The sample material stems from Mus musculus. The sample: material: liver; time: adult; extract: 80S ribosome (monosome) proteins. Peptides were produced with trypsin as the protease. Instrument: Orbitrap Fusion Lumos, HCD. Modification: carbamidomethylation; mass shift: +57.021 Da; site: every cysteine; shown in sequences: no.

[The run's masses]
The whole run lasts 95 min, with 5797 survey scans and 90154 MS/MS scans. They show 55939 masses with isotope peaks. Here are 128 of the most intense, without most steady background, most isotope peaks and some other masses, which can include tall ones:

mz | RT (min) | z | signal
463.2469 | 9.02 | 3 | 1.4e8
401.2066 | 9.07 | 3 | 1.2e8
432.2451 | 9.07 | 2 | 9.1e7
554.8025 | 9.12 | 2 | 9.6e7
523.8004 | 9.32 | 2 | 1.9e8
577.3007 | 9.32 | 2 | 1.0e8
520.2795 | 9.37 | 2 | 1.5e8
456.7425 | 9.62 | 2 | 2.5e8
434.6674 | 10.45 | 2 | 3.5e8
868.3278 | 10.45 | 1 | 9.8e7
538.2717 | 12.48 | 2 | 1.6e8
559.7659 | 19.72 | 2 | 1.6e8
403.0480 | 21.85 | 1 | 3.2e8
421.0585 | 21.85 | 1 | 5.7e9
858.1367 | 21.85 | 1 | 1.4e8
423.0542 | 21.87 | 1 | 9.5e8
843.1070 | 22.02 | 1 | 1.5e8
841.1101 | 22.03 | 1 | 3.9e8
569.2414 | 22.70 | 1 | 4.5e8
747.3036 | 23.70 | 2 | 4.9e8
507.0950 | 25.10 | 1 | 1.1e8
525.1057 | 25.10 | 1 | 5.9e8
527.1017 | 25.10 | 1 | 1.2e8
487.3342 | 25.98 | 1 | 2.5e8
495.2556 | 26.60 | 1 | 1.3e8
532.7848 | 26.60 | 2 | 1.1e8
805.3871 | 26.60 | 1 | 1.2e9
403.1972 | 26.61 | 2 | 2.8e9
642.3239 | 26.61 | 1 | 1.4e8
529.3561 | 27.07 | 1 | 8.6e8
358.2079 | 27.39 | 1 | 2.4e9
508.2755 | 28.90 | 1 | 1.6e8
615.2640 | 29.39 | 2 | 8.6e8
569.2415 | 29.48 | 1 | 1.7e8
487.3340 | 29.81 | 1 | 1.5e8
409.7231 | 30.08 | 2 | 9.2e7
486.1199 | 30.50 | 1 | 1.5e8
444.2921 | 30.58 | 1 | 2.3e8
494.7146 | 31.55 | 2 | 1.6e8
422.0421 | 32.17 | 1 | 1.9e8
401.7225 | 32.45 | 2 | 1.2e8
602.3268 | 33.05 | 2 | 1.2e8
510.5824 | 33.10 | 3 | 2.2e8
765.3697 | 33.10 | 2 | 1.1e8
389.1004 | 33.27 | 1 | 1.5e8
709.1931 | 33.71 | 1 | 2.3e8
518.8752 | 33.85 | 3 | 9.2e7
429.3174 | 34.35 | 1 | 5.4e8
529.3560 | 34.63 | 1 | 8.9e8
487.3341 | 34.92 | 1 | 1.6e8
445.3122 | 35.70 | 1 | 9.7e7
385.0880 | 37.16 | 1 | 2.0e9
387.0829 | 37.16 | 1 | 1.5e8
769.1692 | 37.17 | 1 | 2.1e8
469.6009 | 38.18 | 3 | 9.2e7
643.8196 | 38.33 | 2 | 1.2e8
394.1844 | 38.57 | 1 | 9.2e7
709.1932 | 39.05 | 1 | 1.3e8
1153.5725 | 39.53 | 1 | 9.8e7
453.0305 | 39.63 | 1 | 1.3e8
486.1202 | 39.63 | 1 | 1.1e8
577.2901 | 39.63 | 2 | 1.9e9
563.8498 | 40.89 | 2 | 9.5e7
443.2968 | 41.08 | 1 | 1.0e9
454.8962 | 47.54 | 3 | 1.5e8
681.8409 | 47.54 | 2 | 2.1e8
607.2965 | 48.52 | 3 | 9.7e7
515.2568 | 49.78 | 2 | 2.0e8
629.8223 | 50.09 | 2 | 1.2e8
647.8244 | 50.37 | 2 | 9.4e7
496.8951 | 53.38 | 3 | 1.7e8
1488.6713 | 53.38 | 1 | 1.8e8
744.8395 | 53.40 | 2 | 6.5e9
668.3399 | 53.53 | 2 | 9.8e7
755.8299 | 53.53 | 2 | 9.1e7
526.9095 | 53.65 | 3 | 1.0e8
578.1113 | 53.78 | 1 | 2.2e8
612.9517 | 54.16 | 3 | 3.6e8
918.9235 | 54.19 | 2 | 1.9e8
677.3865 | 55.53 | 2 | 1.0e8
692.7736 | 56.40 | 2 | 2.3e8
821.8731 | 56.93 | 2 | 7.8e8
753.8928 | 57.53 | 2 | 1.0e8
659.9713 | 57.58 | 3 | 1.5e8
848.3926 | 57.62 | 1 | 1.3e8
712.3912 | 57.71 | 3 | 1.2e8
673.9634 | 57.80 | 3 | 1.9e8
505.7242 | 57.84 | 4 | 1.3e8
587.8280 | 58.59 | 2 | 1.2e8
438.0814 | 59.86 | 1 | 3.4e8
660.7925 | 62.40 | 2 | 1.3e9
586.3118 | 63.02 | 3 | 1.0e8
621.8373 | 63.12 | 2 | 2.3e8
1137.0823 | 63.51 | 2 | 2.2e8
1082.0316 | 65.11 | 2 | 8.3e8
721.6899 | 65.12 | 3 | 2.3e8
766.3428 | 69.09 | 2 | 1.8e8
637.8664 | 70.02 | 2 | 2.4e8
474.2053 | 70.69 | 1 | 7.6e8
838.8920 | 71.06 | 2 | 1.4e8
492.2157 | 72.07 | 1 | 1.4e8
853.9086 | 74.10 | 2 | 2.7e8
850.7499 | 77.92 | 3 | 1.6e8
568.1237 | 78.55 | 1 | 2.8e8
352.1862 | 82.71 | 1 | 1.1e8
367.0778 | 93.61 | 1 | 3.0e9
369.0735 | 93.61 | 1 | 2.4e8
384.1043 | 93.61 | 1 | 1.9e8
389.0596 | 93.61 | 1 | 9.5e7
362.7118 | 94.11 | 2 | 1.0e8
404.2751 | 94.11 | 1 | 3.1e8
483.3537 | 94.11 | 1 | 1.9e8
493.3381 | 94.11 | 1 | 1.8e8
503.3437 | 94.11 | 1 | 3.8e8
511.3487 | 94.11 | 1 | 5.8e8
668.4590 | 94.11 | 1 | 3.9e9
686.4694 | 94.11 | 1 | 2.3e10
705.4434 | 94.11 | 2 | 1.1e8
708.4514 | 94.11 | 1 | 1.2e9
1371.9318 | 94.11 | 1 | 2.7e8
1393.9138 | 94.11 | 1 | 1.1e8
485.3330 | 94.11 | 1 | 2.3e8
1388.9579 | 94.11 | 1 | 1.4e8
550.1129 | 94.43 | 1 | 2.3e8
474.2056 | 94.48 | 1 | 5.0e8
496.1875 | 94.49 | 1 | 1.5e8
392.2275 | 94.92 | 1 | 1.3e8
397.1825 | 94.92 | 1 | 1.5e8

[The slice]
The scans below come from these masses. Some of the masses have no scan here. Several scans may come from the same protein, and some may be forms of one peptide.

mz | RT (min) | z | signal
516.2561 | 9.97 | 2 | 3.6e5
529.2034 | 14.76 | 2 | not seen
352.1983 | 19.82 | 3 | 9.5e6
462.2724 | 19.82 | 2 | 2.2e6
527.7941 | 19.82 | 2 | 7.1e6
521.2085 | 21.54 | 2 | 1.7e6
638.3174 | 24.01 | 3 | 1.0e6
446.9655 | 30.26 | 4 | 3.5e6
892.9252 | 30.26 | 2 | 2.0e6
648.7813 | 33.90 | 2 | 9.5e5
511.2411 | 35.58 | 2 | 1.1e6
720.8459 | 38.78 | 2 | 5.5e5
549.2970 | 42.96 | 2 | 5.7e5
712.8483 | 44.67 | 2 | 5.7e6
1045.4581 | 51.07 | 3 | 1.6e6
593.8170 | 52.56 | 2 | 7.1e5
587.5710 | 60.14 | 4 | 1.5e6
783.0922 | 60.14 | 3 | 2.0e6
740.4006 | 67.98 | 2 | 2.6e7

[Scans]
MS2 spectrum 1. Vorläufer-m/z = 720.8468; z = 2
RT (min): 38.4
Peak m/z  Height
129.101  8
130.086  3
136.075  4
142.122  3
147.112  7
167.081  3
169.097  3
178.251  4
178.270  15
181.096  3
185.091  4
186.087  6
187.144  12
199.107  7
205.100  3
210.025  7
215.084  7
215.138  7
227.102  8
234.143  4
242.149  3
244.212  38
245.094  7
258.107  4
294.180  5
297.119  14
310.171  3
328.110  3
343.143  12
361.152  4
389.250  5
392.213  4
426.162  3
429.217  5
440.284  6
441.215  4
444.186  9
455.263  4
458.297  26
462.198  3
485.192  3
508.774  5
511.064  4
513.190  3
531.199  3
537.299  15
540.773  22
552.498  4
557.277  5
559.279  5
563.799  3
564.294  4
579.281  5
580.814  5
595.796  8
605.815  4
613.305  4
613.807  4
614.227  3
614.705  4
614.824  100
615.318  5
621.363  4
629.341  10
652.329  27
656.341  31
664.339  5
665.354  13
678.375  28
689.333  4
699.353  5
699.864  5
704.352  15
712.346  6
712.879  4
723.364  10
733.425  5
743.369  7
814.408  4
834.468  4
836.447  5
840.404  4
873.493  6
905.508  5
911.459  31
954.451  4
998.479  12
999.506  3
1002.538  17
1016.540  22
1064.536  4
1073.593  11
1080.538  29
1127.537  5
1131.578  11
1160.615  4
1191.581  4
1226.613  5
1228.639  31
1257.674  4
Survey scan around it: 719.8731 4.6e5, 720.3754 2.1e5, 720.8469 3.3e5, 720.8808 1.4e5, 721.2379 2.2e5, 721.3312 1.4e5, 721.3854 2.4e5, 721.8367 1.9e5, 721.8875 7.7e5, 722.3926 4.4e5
Candidate sequences:
1. MTQPM(+15.99)IAPYSASK	secure
From: 11-beta-hydroxysteroid dehydrogenase 1 (Hsd11b1, P50172)
Peak labels:
- y1-H2O, 129.101
- y1-NH3, 130.086
- imm. Y, 136.075
- y1, 147.112
- a2, 205.100
- b2-H2O, 215.084
- y2, 234.143
- b3-H2O, 343.143
- b3, 361.152
- y4, 392.213
- y10-CH4SO(2+), 508.774
- y10(2+), 540.773
- y11-H2O(2+), 595.796
- y6, 652.329
- y7, 723.364
- y8, 836.447
- y10-CH4SO, 1016.540
- y10, 1080.538

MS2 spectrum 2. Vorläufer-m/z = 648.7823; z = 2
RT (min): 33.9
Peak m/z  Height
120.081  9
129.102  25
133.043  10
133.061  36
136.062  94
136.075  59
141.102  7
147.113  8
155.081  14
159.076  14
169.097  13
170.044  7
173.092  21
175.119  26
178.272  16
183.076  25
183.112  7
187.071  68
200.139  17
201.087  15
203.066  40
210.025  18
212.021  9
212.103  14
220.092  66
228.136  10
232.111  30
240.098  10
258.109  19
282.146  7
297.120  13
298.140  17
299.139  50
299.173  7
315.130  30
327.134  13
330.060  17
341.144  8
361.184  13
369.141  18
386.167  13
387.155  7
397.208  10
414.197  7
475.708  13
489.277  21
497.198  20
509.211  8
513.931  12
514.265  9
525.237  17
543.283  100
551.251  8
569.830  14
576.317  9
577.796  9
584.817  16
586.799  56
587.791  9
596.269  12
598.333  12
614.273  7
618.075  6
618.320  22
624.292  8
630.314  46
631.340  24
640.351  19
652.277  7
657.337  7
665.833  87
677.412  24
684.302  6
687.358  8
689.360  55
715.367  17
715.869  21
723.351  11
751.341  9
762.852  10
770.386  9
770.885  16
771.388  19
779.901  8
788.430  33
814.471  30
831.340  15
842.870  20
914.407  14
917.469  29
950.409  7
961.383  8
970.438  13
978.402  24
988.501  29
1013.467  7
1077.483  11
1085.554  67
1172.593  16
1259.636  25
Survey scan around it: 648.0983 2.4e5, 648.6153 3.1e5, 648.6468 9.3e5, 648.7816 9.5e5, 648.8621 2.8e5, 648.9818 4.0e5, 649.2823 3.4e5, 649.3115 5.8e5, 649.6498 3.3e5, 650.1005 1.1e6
Candidate sequences:
1. YYNKDM(+15.99)FVSN	secure
From: 11-beta-hydroxysteroid dehydrogenase 1 (Hsd11b1, P50172)
Peak labels:
- imm. F, 120.081
- y1, 133.061
- imm. Y, 136.075
- y2-NH3, 203.066
- y2, 220.092
- a2, 299.139
- b2, 327.134
- b4-H2O, 551.251
- b5, 684.302
- b6, 831.340
- b7-CH4SO, 914.407
- a7, 950.409
- b7-NH3, 961.383
- y8, 970.438
- b7, 978.402
- b8, 1077.483
Probable co-eluting peptide: EAGEQVASSPAEVAEKADR, 3+, precursor 648.64. Ions: y1 175.119, b2 201.087, b3 258.109, y3 361.184, b4 387.155, y4 489.277, y5 618.320, y6 689.360, y7 788.430, y8 917.469, y9 988.501, y10 1085.554, y11 1172.593

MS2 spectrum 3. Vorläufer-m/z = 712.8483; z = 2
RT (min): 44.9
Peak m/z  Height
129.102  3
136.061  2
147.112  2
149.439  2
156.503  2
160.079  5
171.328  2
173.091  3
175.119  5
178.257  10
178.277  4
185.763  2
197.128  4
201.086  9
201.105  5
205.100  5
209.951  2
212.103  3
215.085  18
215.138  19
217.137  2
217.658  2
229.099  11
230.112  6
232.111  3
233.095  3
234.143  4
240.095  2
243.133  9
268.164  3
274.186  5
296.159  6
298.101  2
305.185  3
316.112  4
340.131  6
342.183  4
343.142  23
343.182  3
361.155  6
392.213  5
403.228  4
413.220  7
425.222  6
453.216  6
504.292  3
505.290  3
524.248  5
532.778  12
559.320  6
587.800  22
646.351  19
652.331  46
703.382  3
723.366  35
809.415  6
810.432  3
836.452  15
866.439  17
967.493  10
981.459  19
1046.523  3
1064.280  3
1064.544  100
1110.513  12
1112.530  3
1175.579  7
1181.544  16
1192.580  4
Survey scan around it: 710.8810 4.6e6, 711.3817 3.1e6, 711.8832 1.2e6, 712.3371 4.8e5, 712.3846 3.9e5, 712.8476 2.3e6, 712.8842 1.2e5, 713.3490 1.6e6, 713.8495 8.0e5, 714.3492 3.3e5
Relative to scan 1, this peptide measures about 16.00 Da lighter. Shared peaks include that scan's b3, y1, y2, y4, y6, y7 and y8. Moved by the same mass, divided by the ion's charge: that scan's y10 to 1064.544, y10(2+) to 532.778.
Candidate sequences:
1. MTQPMIAPYSASK	secure
From: 11-beta-hydroxysteroid dehydrogenase 1 (Hsd11b1, P50172)
Peak labels:
- y1-H2O, 129.102
- y1, 147.112
- internal PM-CO, 201.105
- a2, 205.100
- internal TQ-H2O, 212.103
- b2-H2O, 215.085
- internal PM, 229.099
- internal TQ, 230.112
- b2, 233.095
- y2, 234.143
- y3, 305.185
- internal PMI, 342.183
- b3-H2O, 343.142
- b3, 361.155
- y4, 392.213
- internal PMIA, 413.220
- y10(2+), 532.778
- y11-H2O(2+), 587.800
- y6, 652.331
- y7, 723.366
- y8, 836.452
- y9, 967.493
- y10-H2O, 1046.523
- y10, 1064.544
- y11-NH3, 1175.579
Probable co-eluting peptide: ELAEDGYSGVEVR, 2+, precursor 712.34. Ions: y1 175.119, b2 243.133, y2 274.186, y3 403.228, y5 559.320, y6 646.351, y7 809.415, y8 866.439, y9 981.459, y10 1110.513, y11 1181.544

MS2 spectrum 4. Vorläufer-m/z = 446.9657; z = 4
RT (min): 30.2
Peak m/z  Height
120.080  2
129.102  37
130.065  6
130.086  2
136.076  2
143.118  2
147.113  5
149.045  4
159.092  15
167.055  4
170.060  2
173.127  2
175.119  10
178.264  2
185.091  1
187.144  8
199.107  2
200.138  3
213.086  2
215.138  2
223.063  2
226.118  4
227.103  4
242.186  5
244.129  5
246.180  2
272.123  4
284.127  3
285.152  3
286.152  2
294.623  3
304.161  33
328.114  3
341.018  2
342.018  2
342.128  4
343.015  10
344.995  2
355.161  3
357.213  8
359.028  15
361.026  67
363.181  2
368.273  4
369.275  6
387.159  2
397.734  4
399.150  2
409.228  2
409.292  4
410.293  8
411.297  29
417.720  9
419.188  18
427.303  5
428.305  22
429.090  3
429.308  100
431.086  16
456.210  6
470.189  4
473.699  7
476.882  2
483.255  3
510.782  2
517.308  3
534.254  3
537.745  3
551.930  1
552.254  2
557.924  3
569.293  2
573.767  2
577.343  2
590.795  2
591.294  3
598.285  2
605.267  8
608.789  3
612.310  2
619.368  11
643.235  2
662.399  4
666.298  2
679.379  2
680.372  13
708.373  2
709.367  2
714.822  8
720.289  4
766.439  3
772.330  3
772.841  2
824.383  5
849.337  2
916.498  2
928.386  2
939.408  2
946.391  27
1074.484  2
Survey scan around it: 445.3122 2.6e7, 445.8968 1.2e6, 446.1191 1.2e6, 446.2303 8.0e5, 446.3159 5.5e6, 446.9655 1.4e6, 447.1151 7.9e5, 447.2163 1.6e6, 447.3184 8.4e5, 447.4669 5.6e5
Candidate sequences:
1. IKDPDAAKPEDWDER	secure
From: Calreticulin (Calr, P14211)
Peak labels:
- imm. W, 159.092
- y1, 175.119
- b2, 242.186
- b5(2+), 285.152
- y2-H2O, 286.152
- y4-NH3(2+), 294.623
- y2, 304.161
- internal DPD, 328.114
- internal PED, 342.128
- internal PDAA, 355.161
- b3, 357.213
- internal DPDA, 399.150
- y3, 419.188
- internal KDPD, 456.210
- y7(2+), 473.699
- y12(3+), 476.882
- internal PDAAK, 483.255
- y8(2+), 537.745
- y14(3+), 557.924
- b5, 569.293
- b11(2+), 590.795
- y4, 605.267
- y10(2+), 608.789
- internal PEDWD, 643.235
- y11(2+), 666.298
- y12(2+), 714.822
- y5, 720.289
- y13(2+), 772.330
- y6, 849.337
- y7-H2O, 928.386
- y7, 946.391
- y8, 1074.484

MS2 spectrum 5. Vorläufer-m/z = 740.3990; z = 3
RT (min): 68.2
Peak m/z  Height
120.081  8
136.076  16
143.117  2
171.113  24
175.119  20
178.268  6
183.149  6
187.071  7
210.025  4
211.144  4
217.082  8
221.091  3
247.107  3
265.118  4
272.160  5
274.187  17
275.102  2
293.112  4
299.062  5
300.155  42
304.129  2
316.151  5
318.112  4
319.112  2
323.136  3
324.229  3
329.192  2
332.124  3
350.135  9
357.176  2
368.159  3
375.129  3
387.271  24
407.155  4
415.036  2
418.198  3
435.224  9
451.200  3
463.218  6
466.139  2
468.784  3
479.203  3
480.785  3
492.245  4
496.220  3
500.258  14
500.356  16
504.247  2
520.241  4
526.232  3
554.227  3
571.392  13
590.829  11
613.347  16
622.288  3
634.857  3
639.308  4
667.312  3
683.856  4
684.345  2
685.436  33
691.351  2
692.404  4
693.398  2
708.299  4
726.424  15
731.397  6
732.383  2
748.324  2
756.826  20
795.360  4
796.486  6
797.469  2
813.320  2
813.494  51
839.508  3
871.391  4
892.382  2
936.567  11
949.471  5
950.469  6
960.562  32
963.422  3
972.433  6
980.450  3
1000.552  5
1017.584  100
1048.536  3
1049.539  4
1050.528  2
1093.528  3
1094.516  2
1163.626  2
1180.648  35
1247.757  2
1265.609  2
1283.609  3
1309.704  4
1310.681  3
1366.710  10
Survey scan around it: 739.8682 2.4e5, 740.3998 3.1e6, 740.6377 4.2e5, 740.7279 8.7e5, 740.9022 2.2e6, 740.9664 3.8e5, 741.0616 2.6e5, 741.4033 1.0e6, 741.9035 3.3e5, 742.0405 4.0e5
Candidate sequences:
1. SEVYYDKSPLTPILLGNPGR	probable
From: 11-beta-hydroxysteroid dehydrogenase 1 (Hsd11b1, P50172)
Peak labels:
- imm. Y, 136.076
- y1, 175.119
- b2, 217.082
- b3, 316.151
- y3, 329.192
- y9(2+), 468.784
- y5, 500.258
- b9-H2O(2+), 526.232
- y6, 613.347
- y7, 726.424
- y8, 839.508
- y9, 936.567
- b8, 972.433
- y12, 1247.757
- b11-H2O, 1265.609
- b11, 1283.609
Probable co-eluting peptide: LGEYGFQNAILVR, 2+, precursor 740.40. Ions: b2 171.113, y2 274.187, b3 300.155, y3 387.271, b4 463.218, y4 500.356, b5 520.241, y5 571.392, b6 667.312, y6 685.436, y7 813.494, y8 960.562, b9 980.450, y9 1017.584, b10 1093.528, y10 1180.648, y12 1366.710

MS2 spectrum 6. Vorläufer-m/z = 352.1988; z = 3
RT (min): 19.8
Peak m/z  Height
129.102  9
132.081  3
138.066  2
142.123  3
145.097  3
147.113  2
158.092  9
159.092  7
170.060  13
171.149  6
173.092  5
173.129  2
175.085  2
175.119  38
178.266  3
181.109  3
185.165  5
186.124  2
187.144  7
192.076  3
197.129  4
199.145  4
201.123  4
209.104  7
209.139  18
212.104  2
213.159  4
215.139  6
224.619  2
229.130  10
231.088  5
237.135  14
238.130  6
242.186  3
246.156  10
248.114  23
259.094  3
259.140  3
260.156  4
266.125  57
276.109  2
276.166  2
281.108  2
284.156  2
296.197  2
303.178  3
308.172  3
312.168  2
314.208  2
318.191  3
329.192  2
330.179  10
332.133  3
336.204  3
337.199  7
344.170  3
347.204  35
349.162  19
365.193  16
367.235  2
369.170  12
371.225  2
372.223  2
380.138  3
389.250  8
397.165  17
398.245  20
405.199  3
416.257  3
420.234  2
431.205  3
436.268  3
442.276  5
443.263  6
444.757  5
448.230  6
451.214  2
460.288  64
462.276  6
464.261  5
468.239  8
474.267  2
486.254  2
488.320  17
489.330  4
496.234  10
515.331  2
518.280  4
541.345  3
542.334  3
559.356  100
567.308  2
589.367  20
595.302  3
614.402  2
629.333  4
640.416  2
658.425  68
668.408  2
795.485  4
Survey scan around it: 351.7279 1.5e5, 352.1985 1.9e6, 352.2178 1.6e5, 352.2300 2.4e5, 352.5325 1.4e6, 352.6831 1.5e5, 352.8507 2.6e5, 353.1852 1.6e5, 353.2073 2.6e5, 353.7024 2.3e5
Candidate sequences:
1. MGAHVVLTAR	secure
From: 11-beta-hydroxysteroid dehydrogenase 1 (Hsd11b1, P50172)
Peak labels:
- internal TA-CO, 145.097
- y1-NH3, 158.092
- internal VV-CO, 171.149
- internal TA, 173.092
- y1, 175.119
- internal AH-CO, 181.109
- internal VL-CO, 185.165
- internal LT-CO, 187.144
- internal LT-H2O, 197.129
- internal VV, 199.145
- internal AH, 209.104
- internal HV-CO, 209.139
- internal VL, 213.159
- internal LT, 215.139
- y2-NH3, 229.130
- internal HV, 237.135
- y2, 246.156
- internal GAH, 266.125
- internal VLT-H2O, 296.197
- internal AHV, 308.172
- internal VLT, 314.208
- y3-H2O, 329.192
- y3-NH3, 330.179
- internal HVV, 336.204
- y3, 347.204
- internal GAHV, 365.193
- a4, 369.170
- b4, 397.165
- y7(2+), 398.245
- y4-H2O, 442.276
- y4-NH3, 443.263
- y4, 460.288
- y9(2+), 462.276
- a5, 468.239
- b5, 496.234
- y5-H2O, 541.345
- y5-NH3, 542.334
- y5, 559.356
- a6, 567.308
- b6, 595.302
- y6-H2O, 640.416
- y6, 658.425
- y7, 795.485

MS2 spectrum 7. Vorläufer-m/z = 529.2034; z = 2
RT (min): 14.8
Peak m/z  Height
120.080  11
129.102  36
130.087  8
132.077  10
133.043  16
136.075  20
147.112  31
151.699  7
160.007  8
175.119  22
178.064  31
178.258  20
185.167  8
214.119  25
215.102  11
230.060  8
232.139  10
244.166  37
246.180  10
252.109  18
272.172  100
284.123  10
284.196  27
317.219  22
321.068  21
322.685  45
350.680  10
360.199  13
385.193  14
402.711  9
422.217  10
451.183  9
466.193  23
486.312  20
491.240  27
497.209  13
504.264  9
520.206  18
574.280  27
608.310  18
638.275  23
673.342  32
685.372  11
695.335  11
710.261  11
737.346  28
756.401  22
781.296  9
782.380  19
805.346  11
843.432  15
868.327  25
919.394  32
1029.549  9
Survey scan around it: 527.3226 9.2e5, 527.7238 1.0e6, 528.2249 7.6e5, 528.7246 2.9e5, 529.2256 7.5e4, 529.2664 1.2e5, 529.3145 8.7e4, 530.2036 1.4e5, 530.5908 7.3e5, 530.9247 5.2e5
Candidate sequences:
1. CCVM(+15.99)MQGR	secure
From: Purine nucleoside phosphorylase (Pnp, P23492)
Peak labels:
- a1, 133.043
- y1, 175.119
- y2, 232.139
- b2, 321.068
- y3, 360.199
- y4, 491.240
- precursor-CH4SO(2+), 497.209
- precursor-H2O(2+), 520.206
- y5-CH4SO, 574.280
- y5, 638.275
- y6-CH4SO, 673.342
- y6, 737.346

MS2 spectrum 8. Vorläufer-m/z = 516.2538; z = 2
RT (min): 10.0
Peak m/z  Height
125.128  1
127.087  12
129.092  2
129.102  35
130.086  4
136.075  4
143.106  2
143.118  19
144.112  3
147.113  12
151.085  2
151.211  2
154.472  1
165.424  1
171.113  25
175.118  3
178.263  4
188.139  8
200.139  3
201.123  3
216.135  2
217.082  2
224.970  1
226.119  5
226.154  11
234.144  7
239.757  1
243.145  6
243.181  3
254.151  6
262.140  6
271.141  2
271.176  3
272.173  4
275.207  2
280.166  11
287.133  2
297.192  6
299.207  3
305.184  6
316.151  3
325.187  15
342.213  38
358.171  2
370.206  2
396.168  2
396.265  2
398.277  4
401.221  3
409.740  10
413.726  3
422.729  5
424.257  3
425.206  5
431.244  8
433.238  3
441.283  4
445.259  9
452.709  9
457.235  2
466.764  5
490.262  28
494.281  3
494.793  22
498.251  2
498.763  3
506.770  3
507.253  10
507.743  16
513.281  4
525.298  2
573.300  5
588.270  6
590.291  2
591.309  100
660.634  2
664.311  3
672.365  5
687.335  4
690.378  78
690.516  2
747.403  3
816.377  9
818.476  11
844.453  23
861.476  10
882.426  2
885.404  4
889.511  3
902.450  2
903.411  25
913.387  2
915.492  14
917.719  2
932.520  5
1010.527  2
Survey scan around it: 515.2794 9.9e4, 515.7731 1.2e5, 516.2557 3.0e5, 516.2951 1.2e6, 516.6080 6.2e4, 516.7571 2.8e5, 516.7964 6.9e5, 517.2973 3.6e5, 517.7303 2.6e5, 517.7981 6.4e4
Candidate sequences:
1. KSEVYYDK	probable
From: 11-beta-hydroxysteroid dehydrogenase 1 (Hsd11b1, P50172)
Peak labels:
- y1-H2O, 129.102
- y1-NH3, 130.086
- imm. Y, 136.075
- y1, 147.113
- a2, 188.139
- b2, 216.135
- y2, 262.140
- y3, 425.206
- precursor-H2O(2+), 507.253
- precursor-NH3(2+), 507.743
- y4, 588.270
- b5-NH3, 590.291
- y5, 687.335
- y6, 816.377
- b7, 885.404
- y7, 903.411

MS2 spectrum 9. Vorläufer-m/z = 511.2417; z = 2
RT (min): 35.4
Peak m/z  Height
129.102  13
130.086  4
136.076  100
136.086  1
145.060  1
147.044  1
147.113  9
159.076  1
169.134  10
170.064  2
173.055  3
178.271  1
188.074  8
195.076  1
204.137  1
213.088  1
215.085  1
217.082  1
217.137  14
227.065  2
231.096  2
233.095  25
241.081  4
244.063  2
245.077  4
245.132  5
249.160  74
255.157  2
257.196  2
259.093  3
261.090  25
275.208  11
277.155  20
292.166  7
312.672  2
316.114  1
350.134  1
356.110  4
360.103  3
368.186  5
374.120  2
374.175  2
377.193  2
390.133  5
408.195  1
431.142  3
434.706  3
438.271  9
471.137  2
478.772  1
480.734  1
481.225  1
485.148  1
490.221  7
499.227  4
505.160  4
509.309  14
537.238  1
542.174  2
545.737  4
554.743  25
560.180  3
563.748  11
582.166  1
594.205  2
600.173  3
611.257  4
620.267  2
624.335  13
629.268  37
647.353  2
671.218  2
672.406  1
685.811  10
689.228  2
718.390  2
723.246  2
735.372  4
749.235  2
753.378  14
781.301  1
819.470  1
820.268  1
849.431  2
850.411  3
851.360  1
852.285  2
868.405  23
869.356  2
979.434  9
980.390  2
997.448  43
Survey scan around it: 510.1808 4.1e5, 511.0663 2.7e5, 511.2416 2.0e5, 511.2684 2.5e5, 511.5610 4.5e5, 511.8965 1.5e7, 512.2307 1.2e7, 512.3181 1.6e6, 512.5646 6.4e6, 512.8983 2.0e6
Candidate sequences: none found

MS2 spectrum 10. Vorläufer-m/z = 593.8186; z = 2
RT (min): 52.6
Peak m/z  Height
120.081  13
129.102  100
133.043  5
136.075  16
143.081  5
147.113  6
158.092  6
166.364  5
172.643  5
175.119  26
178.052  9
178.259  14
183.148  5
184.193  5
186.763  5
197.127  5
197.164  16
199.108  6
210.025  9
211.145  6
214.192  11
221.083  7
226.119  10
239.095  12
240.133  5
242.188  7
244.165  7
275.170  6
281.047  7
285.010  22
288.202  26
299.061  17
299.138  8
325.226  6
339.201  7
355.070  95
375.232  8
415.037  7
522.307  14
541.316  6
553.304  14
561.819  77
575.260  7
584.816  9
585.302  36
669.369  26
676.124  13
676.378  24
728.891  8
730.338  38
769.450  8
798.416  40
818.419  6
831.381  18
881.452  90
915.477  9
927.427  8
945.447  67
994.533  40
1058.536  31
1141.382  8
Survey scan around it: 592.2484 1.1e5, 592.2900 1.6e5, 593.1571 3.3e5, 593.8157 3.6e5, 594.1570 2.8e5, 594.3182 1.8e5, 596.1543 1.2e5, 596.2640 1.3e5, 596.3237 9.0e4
Candidate sequences:
1. KIM(+15.99)EFFSLR	secure
From: 11-beta-hydroxysteroid dehydrogenase 1 (Hsd11b1, P50172)
Peak labels:
- imm. F, 120.081
- y1-NH3, 158.092
- y1, 175.119
- a2, 214.192
- b2, 242.188
- y2, 288.202
- b3-CH4SO, 325.226
- y3, 375.232
- y4, 522.307
- precursor-CH4SO(2+), 561.819
- precursor-H2O(2+), 584.816
- precursor-NH3(2+), 585.302
- y5, 669.369
- y6, 798.416
- y7-CH4SO, 881.452
- y7-H2O, 927.427
- y7, 945.447
- y8-CH4SO, 994.533
- y8, 1058.536

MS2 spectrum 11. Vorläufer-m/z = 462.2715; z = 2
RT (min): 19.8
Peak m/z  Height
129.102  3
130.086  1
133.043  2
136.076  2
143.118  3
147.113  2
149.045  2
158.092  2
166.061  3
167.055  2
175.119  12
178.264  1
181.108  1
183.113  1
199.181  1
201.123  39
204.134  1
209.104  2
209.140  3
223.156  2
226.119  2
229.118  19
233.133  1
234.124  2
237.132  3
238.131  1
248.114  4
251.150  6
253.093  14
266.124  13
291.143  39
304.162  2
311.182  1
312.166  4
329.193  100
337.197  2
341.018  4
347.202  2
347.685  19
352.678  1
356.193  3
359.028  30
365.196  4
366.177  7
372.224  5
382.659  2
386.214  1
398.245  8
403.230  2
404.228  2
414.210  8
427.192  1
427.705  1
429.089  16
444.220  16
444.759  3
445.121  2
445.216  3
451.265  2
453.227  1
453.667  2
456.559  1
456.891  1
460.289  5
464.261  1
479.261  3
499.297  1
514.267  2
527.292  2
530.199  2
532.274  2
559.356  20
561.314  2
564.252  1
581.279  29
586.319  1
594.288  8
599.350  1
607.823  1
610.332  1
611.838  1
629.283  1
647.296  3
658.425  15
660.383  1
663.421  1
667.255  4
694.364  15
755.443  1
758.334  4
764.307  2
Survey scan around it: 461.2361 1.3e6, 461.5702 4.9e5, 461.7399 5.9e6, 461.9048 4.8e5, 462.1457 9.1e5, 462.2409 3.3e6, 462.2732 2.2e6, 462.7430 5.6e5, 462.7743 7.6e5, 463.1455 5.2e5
Compared with scan 6, this peptide measures about 131.05 Da lighter. The two peak together, so the shorter may have broken off the longer in the ion source. Recurring here: scan 6's y1, y3, y4, y5, y6 and y7(2+). Moved by the same mass: that scan's b4 to 266.124 (b3 here), b5 to 365.196 (b4 here), b6 to 464.261 (b5 here).
Candidate sequences:
1. GAHVVLTAR	probable
From: 11-beta-hydroxysteroid dehydrogenase 1 (Hsd11b1, P50172)
Peak labels:
- y1-NH3, 158.092
- y1, 175.119
- a3, 238.131
- b3-H2O, 248.114
- b3, 266.124
- y3-H2O, 329.193
- a4, 337.197
- y3, 347.202
- b4, 365.196
- y7(2+), 398.245
- y4, 460.289
- b5, 464.261
- y5, 559.356
- y6, 658.425
- b7-H2O, 660.383

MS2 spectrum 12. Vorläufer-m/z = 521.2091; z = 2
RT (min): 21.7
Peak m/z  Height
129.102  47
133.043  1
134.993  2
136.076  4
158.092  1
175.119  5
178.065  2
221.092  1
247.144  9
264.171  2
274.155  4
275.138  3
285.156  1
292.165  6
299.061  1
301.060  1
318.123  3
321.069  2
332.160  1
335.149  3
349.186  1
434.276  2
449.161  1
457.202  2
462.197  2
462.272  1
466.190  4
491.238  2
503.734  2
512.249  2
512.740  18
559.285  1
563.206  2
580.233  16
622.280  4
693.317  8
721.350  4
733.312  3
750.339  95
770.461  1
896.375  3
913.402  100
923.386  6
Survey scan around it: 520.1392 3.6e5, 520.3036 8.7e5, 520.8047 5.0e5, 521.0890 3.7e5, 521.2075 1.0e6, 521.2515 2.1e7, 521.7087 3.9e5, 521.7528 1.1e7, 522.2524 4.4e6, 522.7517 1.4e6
Relative to scan 7, the neutral mass is about 15.99 Da lighter. The peaks in common include that scan's b2, y1 and y4. Shifted by that mass: scan 7's y5 to 622.280, y6 to 721.350.
Candidate sequences:
1. CCVMMQGR	probable
From: Purine nucleoside phosphorylase (Pnp, P23492)
Peak labels:
- a1, 133.043
- y1-NH3, 158.092
- y1, 175.119
- b2, 321.069
- y4, 491.238
- y5, 622.280
- y6, 721.350
Probable co-eluting peptide: KYGLNMCR, 2+, precursor 521.25. Ions: b2 292.165, y2 335.149, b3 349.186, b4 462.272, y3 466.190, y4 580.233, y5 693.317, y6 750.339, y7 913.402

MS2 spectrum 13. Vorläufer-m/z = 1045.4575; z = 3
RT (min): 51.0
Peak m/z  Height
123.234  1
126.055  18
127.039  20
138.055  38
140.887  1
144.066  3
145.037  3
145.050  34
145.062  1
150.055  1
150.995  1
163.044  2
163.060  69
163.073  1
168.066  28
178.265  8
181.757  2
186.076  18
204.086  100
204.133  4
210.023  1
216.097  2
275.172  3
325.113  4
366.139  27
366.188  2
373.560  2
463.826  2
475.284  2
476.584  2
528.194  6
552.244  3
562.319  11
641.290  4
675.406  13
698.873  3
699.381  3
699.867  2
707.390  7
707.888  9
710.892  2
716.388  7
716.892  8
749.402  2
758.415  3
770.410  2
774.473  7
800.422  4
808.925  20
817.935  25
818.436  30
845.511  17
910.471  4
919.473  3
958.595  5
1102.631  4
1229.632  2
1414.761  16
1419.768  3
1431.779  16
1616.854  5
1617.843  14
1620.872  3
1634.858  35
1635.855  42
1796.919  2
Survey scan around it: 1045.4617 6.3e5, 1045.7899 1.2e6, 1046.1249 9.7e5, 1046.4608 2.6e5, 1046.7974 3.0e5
Candidate sequences:
1. QSN(+1702.58)GSIAVISSLAGK	probable
From: 11-beta-hydroxysteroid dehydrogenase 1 (Hsd11b1, P50172)
Peak labels:
- oxonium HexNAc fragment, 138.055
- oxonium HexNAc fragment, 144.066
- internal GS, 145.062
- oxonium HexNAc-2H2O, 168.066
- oxonium HexNAc-H2O, 186.076
- oxonium HexNAc, 204.086
- y2, 204.133
- b2, 216.097
- y3, 275.172
- oxonium HexHexNAc, 366.139
- y5, 475.284
- oxonium Hex2HexNAc, 528.194
- y6, 562.319
- b7-NH3, 641.290
- y7, 675.406
- Y0(2+), 716.388
- Y0(2+)+i, 716.892
- y8, 774.473
- Y1(2+), 817.935
- Y1(2+)+i, 818.436
- y9, 845.511
- Y2(2+), 919.473
- y10, 958.595
- y12, 1102.631
- Y0, 1431.779
- Y1, 1634.858
- Y1+i, 1635.855

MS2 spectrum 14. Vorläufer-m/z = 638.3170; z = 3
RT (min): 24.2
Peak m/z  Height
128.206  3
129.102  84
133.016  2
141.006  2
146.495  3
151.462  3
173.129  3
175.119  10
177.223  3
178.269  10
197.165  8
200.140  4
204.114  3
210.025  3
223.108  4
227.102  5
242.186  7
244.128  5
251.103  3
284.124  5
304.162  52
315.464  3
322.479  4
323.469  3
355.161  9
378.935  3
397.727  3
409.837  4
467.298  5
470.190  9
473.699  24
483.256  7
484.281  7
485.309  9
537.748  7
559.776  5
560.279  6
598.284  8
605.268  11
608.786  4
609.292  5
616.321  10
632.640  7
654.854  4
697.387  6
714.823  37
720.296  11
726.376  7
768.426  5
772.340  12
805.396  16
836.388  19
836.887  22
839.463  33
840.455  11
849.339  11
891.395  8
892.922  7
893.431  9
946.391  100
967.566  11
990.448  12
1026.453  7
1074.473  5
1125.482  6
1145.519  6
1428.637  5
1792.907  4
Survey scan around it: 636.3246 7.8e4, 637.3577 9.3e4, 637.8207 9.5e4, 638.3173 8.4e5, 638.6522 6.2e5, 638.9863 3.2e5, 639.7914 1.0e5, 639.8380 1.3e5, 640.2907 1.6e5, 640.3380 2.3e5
Against scan 4, this peptide measures about 128.10 Da heavier. The peaks in common include scan 4's y5, y6, y7, y7(2+), y8(2+), y10(2+), y12(2+) and y13(2+). Shifted by that mass: scan 4's b3 to 485.309 (b4 here), b5 to 697.387 (b6 here).
Candidate sequences:
1. KIKDPDAAKPEDWDER	secure
From: Calreticulin (Calr, P14211)
Peak labels:
- y1, 175.119
- internal AK, 200.140
- internal PE, 227.102
- b2, 242.186
- internal KD, 244.128
- internal PDA, 284.124
- y2, 304.162
- internal PDAA, 355.161
- b4-H2O, 467.298
- y7(2+), 473.699
- internal PDAAK, 483.256
- b9(2+), 484.281
- b4, 485.309
- y8(2+), 537.748
- y4, 605.268
- y10(2+), 608.786
- y10(2+)+i, 609.292
- precursor-NH3(3+), 632.640
- b6, 697.387
- y12(2+), 714.823
- y5, 720.296
- b7, 768.426
- y13(2+), 772.340
- b14(2+), 805.396
- y14(2+), 836.388
- y14(2+)+i, 836.887
- b8, 839.463
- y6, 849.339
- y15(2+), 892.922
- y15(2+)+i, 893.431
- y7, 946.391
- b9, 967.566
- y9, 1145.519
- y12, 1428.637

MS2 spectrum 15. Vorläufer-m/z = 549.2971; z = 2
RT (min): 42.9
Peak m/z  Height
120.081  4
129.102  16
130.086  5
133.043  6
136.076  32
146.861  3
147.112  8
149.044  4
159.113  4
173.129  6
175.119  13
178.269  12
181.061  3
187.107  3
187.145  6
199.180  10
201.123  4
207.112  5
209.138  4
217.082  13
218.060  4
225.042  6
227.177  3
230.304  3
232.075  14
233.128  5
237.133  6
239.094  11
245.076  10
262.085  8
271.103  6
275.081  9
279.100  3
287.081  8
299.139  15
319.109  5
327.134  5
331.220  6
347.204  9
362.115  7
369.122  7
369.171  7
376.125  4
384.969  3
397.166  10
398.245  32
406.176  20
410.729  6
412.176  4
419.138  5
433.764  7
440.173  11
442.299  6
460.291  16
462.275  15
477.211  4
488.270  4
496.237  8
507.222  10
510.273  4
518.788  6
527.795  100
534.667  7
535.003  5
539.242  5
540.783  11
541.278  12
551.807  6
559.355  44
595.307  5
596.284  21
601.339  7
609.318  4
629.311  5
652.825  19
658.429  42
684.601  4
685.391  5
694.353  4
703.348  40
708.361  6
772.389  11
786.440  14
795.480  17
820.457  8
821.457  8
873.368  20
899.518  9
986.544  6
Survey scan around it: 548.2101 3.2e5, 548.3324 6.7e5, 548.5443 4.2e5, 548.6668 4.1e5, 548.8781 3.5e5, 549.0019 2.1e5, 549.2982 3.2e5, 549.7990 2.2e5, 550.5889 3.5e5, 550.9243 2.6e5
Compared with scan 6, the neutral mass is about 43.01 Da heavier. Shared peaks include scan 6's y1, y3, y4, y5, y6, y7, y7(2+) and y9(2+). Moved by the same mass: that scan's b4 to 440.173, b5 to 539.242.
Candidate sequences:
1. (+43.01)-MGAHVVLTAR	probable
From: 11-beta-hydroxysteroid dehydrogenase 1 (Hsd11b1, P50172)
Peak labels:
- y1, 175.119
- b2, 232.075
- y3, 347.204
- y7(2+), 398.245
- a4, 412.176
- y8(2+), 433.764
- b4, 440.173
- y4, 460.291
- y9(2+), 462.275
- b5, 539.242
- precursor-NH3(2+), 540.783
- y5, 559.355
- y6, 658.429
- y7, 795.480

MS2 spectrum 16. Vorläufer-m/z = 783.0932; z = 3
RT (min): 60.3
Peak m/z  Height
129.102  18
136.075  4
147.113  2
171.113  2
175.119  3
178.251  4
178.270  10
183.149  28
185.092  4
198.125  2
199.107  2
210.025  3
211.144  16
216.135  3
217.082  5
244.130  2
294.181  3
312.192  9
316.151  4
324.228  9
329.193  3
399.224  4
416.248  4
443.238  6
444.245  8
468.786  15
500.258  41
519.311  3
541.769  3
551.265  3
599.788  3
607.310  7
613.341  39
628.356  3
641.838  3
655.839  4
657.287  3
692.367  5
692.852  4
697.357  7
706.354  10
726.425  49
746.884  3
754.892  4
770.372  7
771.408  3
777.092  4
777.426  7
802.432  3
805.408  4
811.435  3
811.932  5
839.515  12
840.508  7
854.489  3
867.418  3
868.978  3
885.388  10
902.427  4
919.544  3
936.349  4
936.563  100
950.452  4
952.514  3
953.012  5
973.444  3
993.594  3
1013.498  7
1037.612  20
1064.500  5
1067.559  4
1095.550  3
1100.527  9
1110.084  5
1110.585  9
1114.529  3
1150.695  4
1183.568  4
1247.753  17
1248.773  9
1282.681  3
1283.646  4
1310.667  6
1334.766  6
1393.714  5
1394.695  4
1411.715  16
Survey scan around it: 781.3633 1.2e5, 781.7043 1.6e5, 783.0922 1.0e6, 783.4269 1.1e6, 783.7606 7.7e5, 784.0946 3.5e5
Against scan 5, this peptide measures about 128.08 Da heavier. Recurring here: scan 5's y3, y5, y6, y7, y8, y9, y9(2+) and y12. Moved by the same mass: scan 5's b3 to 444.245 (b4 here), b8 to 1100.527 (b9 here), b11 to 1411.715 (b12 here).
Candidate sequences:
1. KSEVYYDKSPLTPILLGNPGR	secure
From: 11-beta-hydroxysteroid dehydrogenase 1 (Hsd11b1, P50172)
Peak labels:
- imm. Y, 136.075
- internal LG, 171.113
- y1, 175.119
- internal PL-CO, 183.149
- internal SP, 185.092
- b2-H2O, 198.125
- b2-NH3, 199.107
- internal PL, 211.144
- b2, 216.135
- internal SE, 217.082
- internal DK, 244.130
- internal PLT-H2O, 294.181
- internal PLT, 312.192
- internal SEV, 316.151
- internal PIL, 324.228
- y3, 329.193
- internal SPLT, 399.224
- a4, 416.248
- y4, 443.238
- b4, 444.245
- y9(2+), 468.786
- y5, 500.258
- y10(2+), 519.311
- b9-H2O(2+), 541.769
- b5, 607.310
- y6, 613.341
- b11(2+), 655.839
- b12-H2O(2+), 697.357
- b12(2+), 706.354
- y7, 726.425
- b13(2+), 754.892
- b6, 770.372
- precursor-H2O(3+), 777.092
- precursor-NH3(3+), 777.426
- b14-H2O(2+), 802.432
- b14(2+), 811.435
- b14(2+)+i, 811.932
- y8, 839.515
- b7, 885.388
- y9-NH3, 919.544
- y9, 936.563
- y17(2+), 952.514
- b17(2+), 953.012
- b8, 1013.498
- y10, 1037.612
- b9, 1100.527
- y20(2+), 1110.084
- y20(2+)+i, 1110.585
- y11, 1150.695
- y12, 1247.753
- b11, 1310.667
- y13, 1334.766
- b12-H2O, 1393.714
- b12-NH3, 1394.695
- b12, 1411.715

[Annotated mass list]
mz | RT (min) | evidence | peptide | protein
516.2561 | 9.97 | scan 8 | KSEVYYDK | Hsd11b1
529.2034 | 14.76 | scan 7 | CCVM(+15.99)MQGR | Pnp
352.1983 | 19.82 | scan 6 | MGAHVVLTAR | Hsd11b1
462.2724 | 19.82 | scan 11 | GAHVVLTAR | Hsd11b1
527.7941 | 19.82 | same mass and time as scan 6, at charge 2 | MGAHVVLTAR | Hsd11b1
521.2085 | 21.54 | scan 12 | CCVMMQGR | Pnp
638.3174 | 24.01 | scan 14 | KIKDPDAAKPEDWDER | Calr
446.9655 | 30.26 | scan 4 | IKDPDAAKPEDWDER | Calr
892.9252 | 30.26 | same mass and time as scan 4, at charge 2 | IKDPDAAKPEDWDER | Calr
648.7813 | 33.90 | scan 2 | YYNKDM(+15.99)FVSN | Hsd11b1
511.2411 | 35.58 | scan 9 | unassigned | -
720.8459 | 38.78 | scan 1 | MTQPM(+15.99)IAPYSASK | Hsd11b1
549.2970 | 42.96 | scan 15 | (+43.01)-MGAHVVLTAR | Hsd11b1
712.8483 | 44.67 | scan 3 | MTQPMIAPYSASK | Hsd11b1
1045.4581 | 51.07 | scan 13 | QSN(+1702.58)GSIAVISSLAGK | Hsd11b1
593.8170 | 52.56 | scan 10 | KIM(+15.99)EFFSLR | Hsd11b1
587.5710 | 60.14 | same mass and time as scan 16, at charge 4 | KSEVYYDKSPLTPILLGNPGR | Hsd11b1
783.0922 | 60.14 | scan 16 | KSEVYYDKSPLTPILLGNPGR | Hsd11b1
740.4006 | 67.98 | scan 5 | SEVYYDKSPLTPILLGNPGR | Hsd11b1

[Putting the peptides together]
- Scans 1, 2, 3, 5, 6, 8, 10, 11, 13, 15 and 16: 9 peptides of 11-beta-hydroxysteroid dehydrogenase 1 (Hsd11b1, P50172). These scans cover residues 57-66, 160-187 and 253-292 of its 292 residues.
- Scans 4 and 14: 2 peptides of Calreticulin (Calr, P14211). These scans cover residues 207-222 of its 416 residues.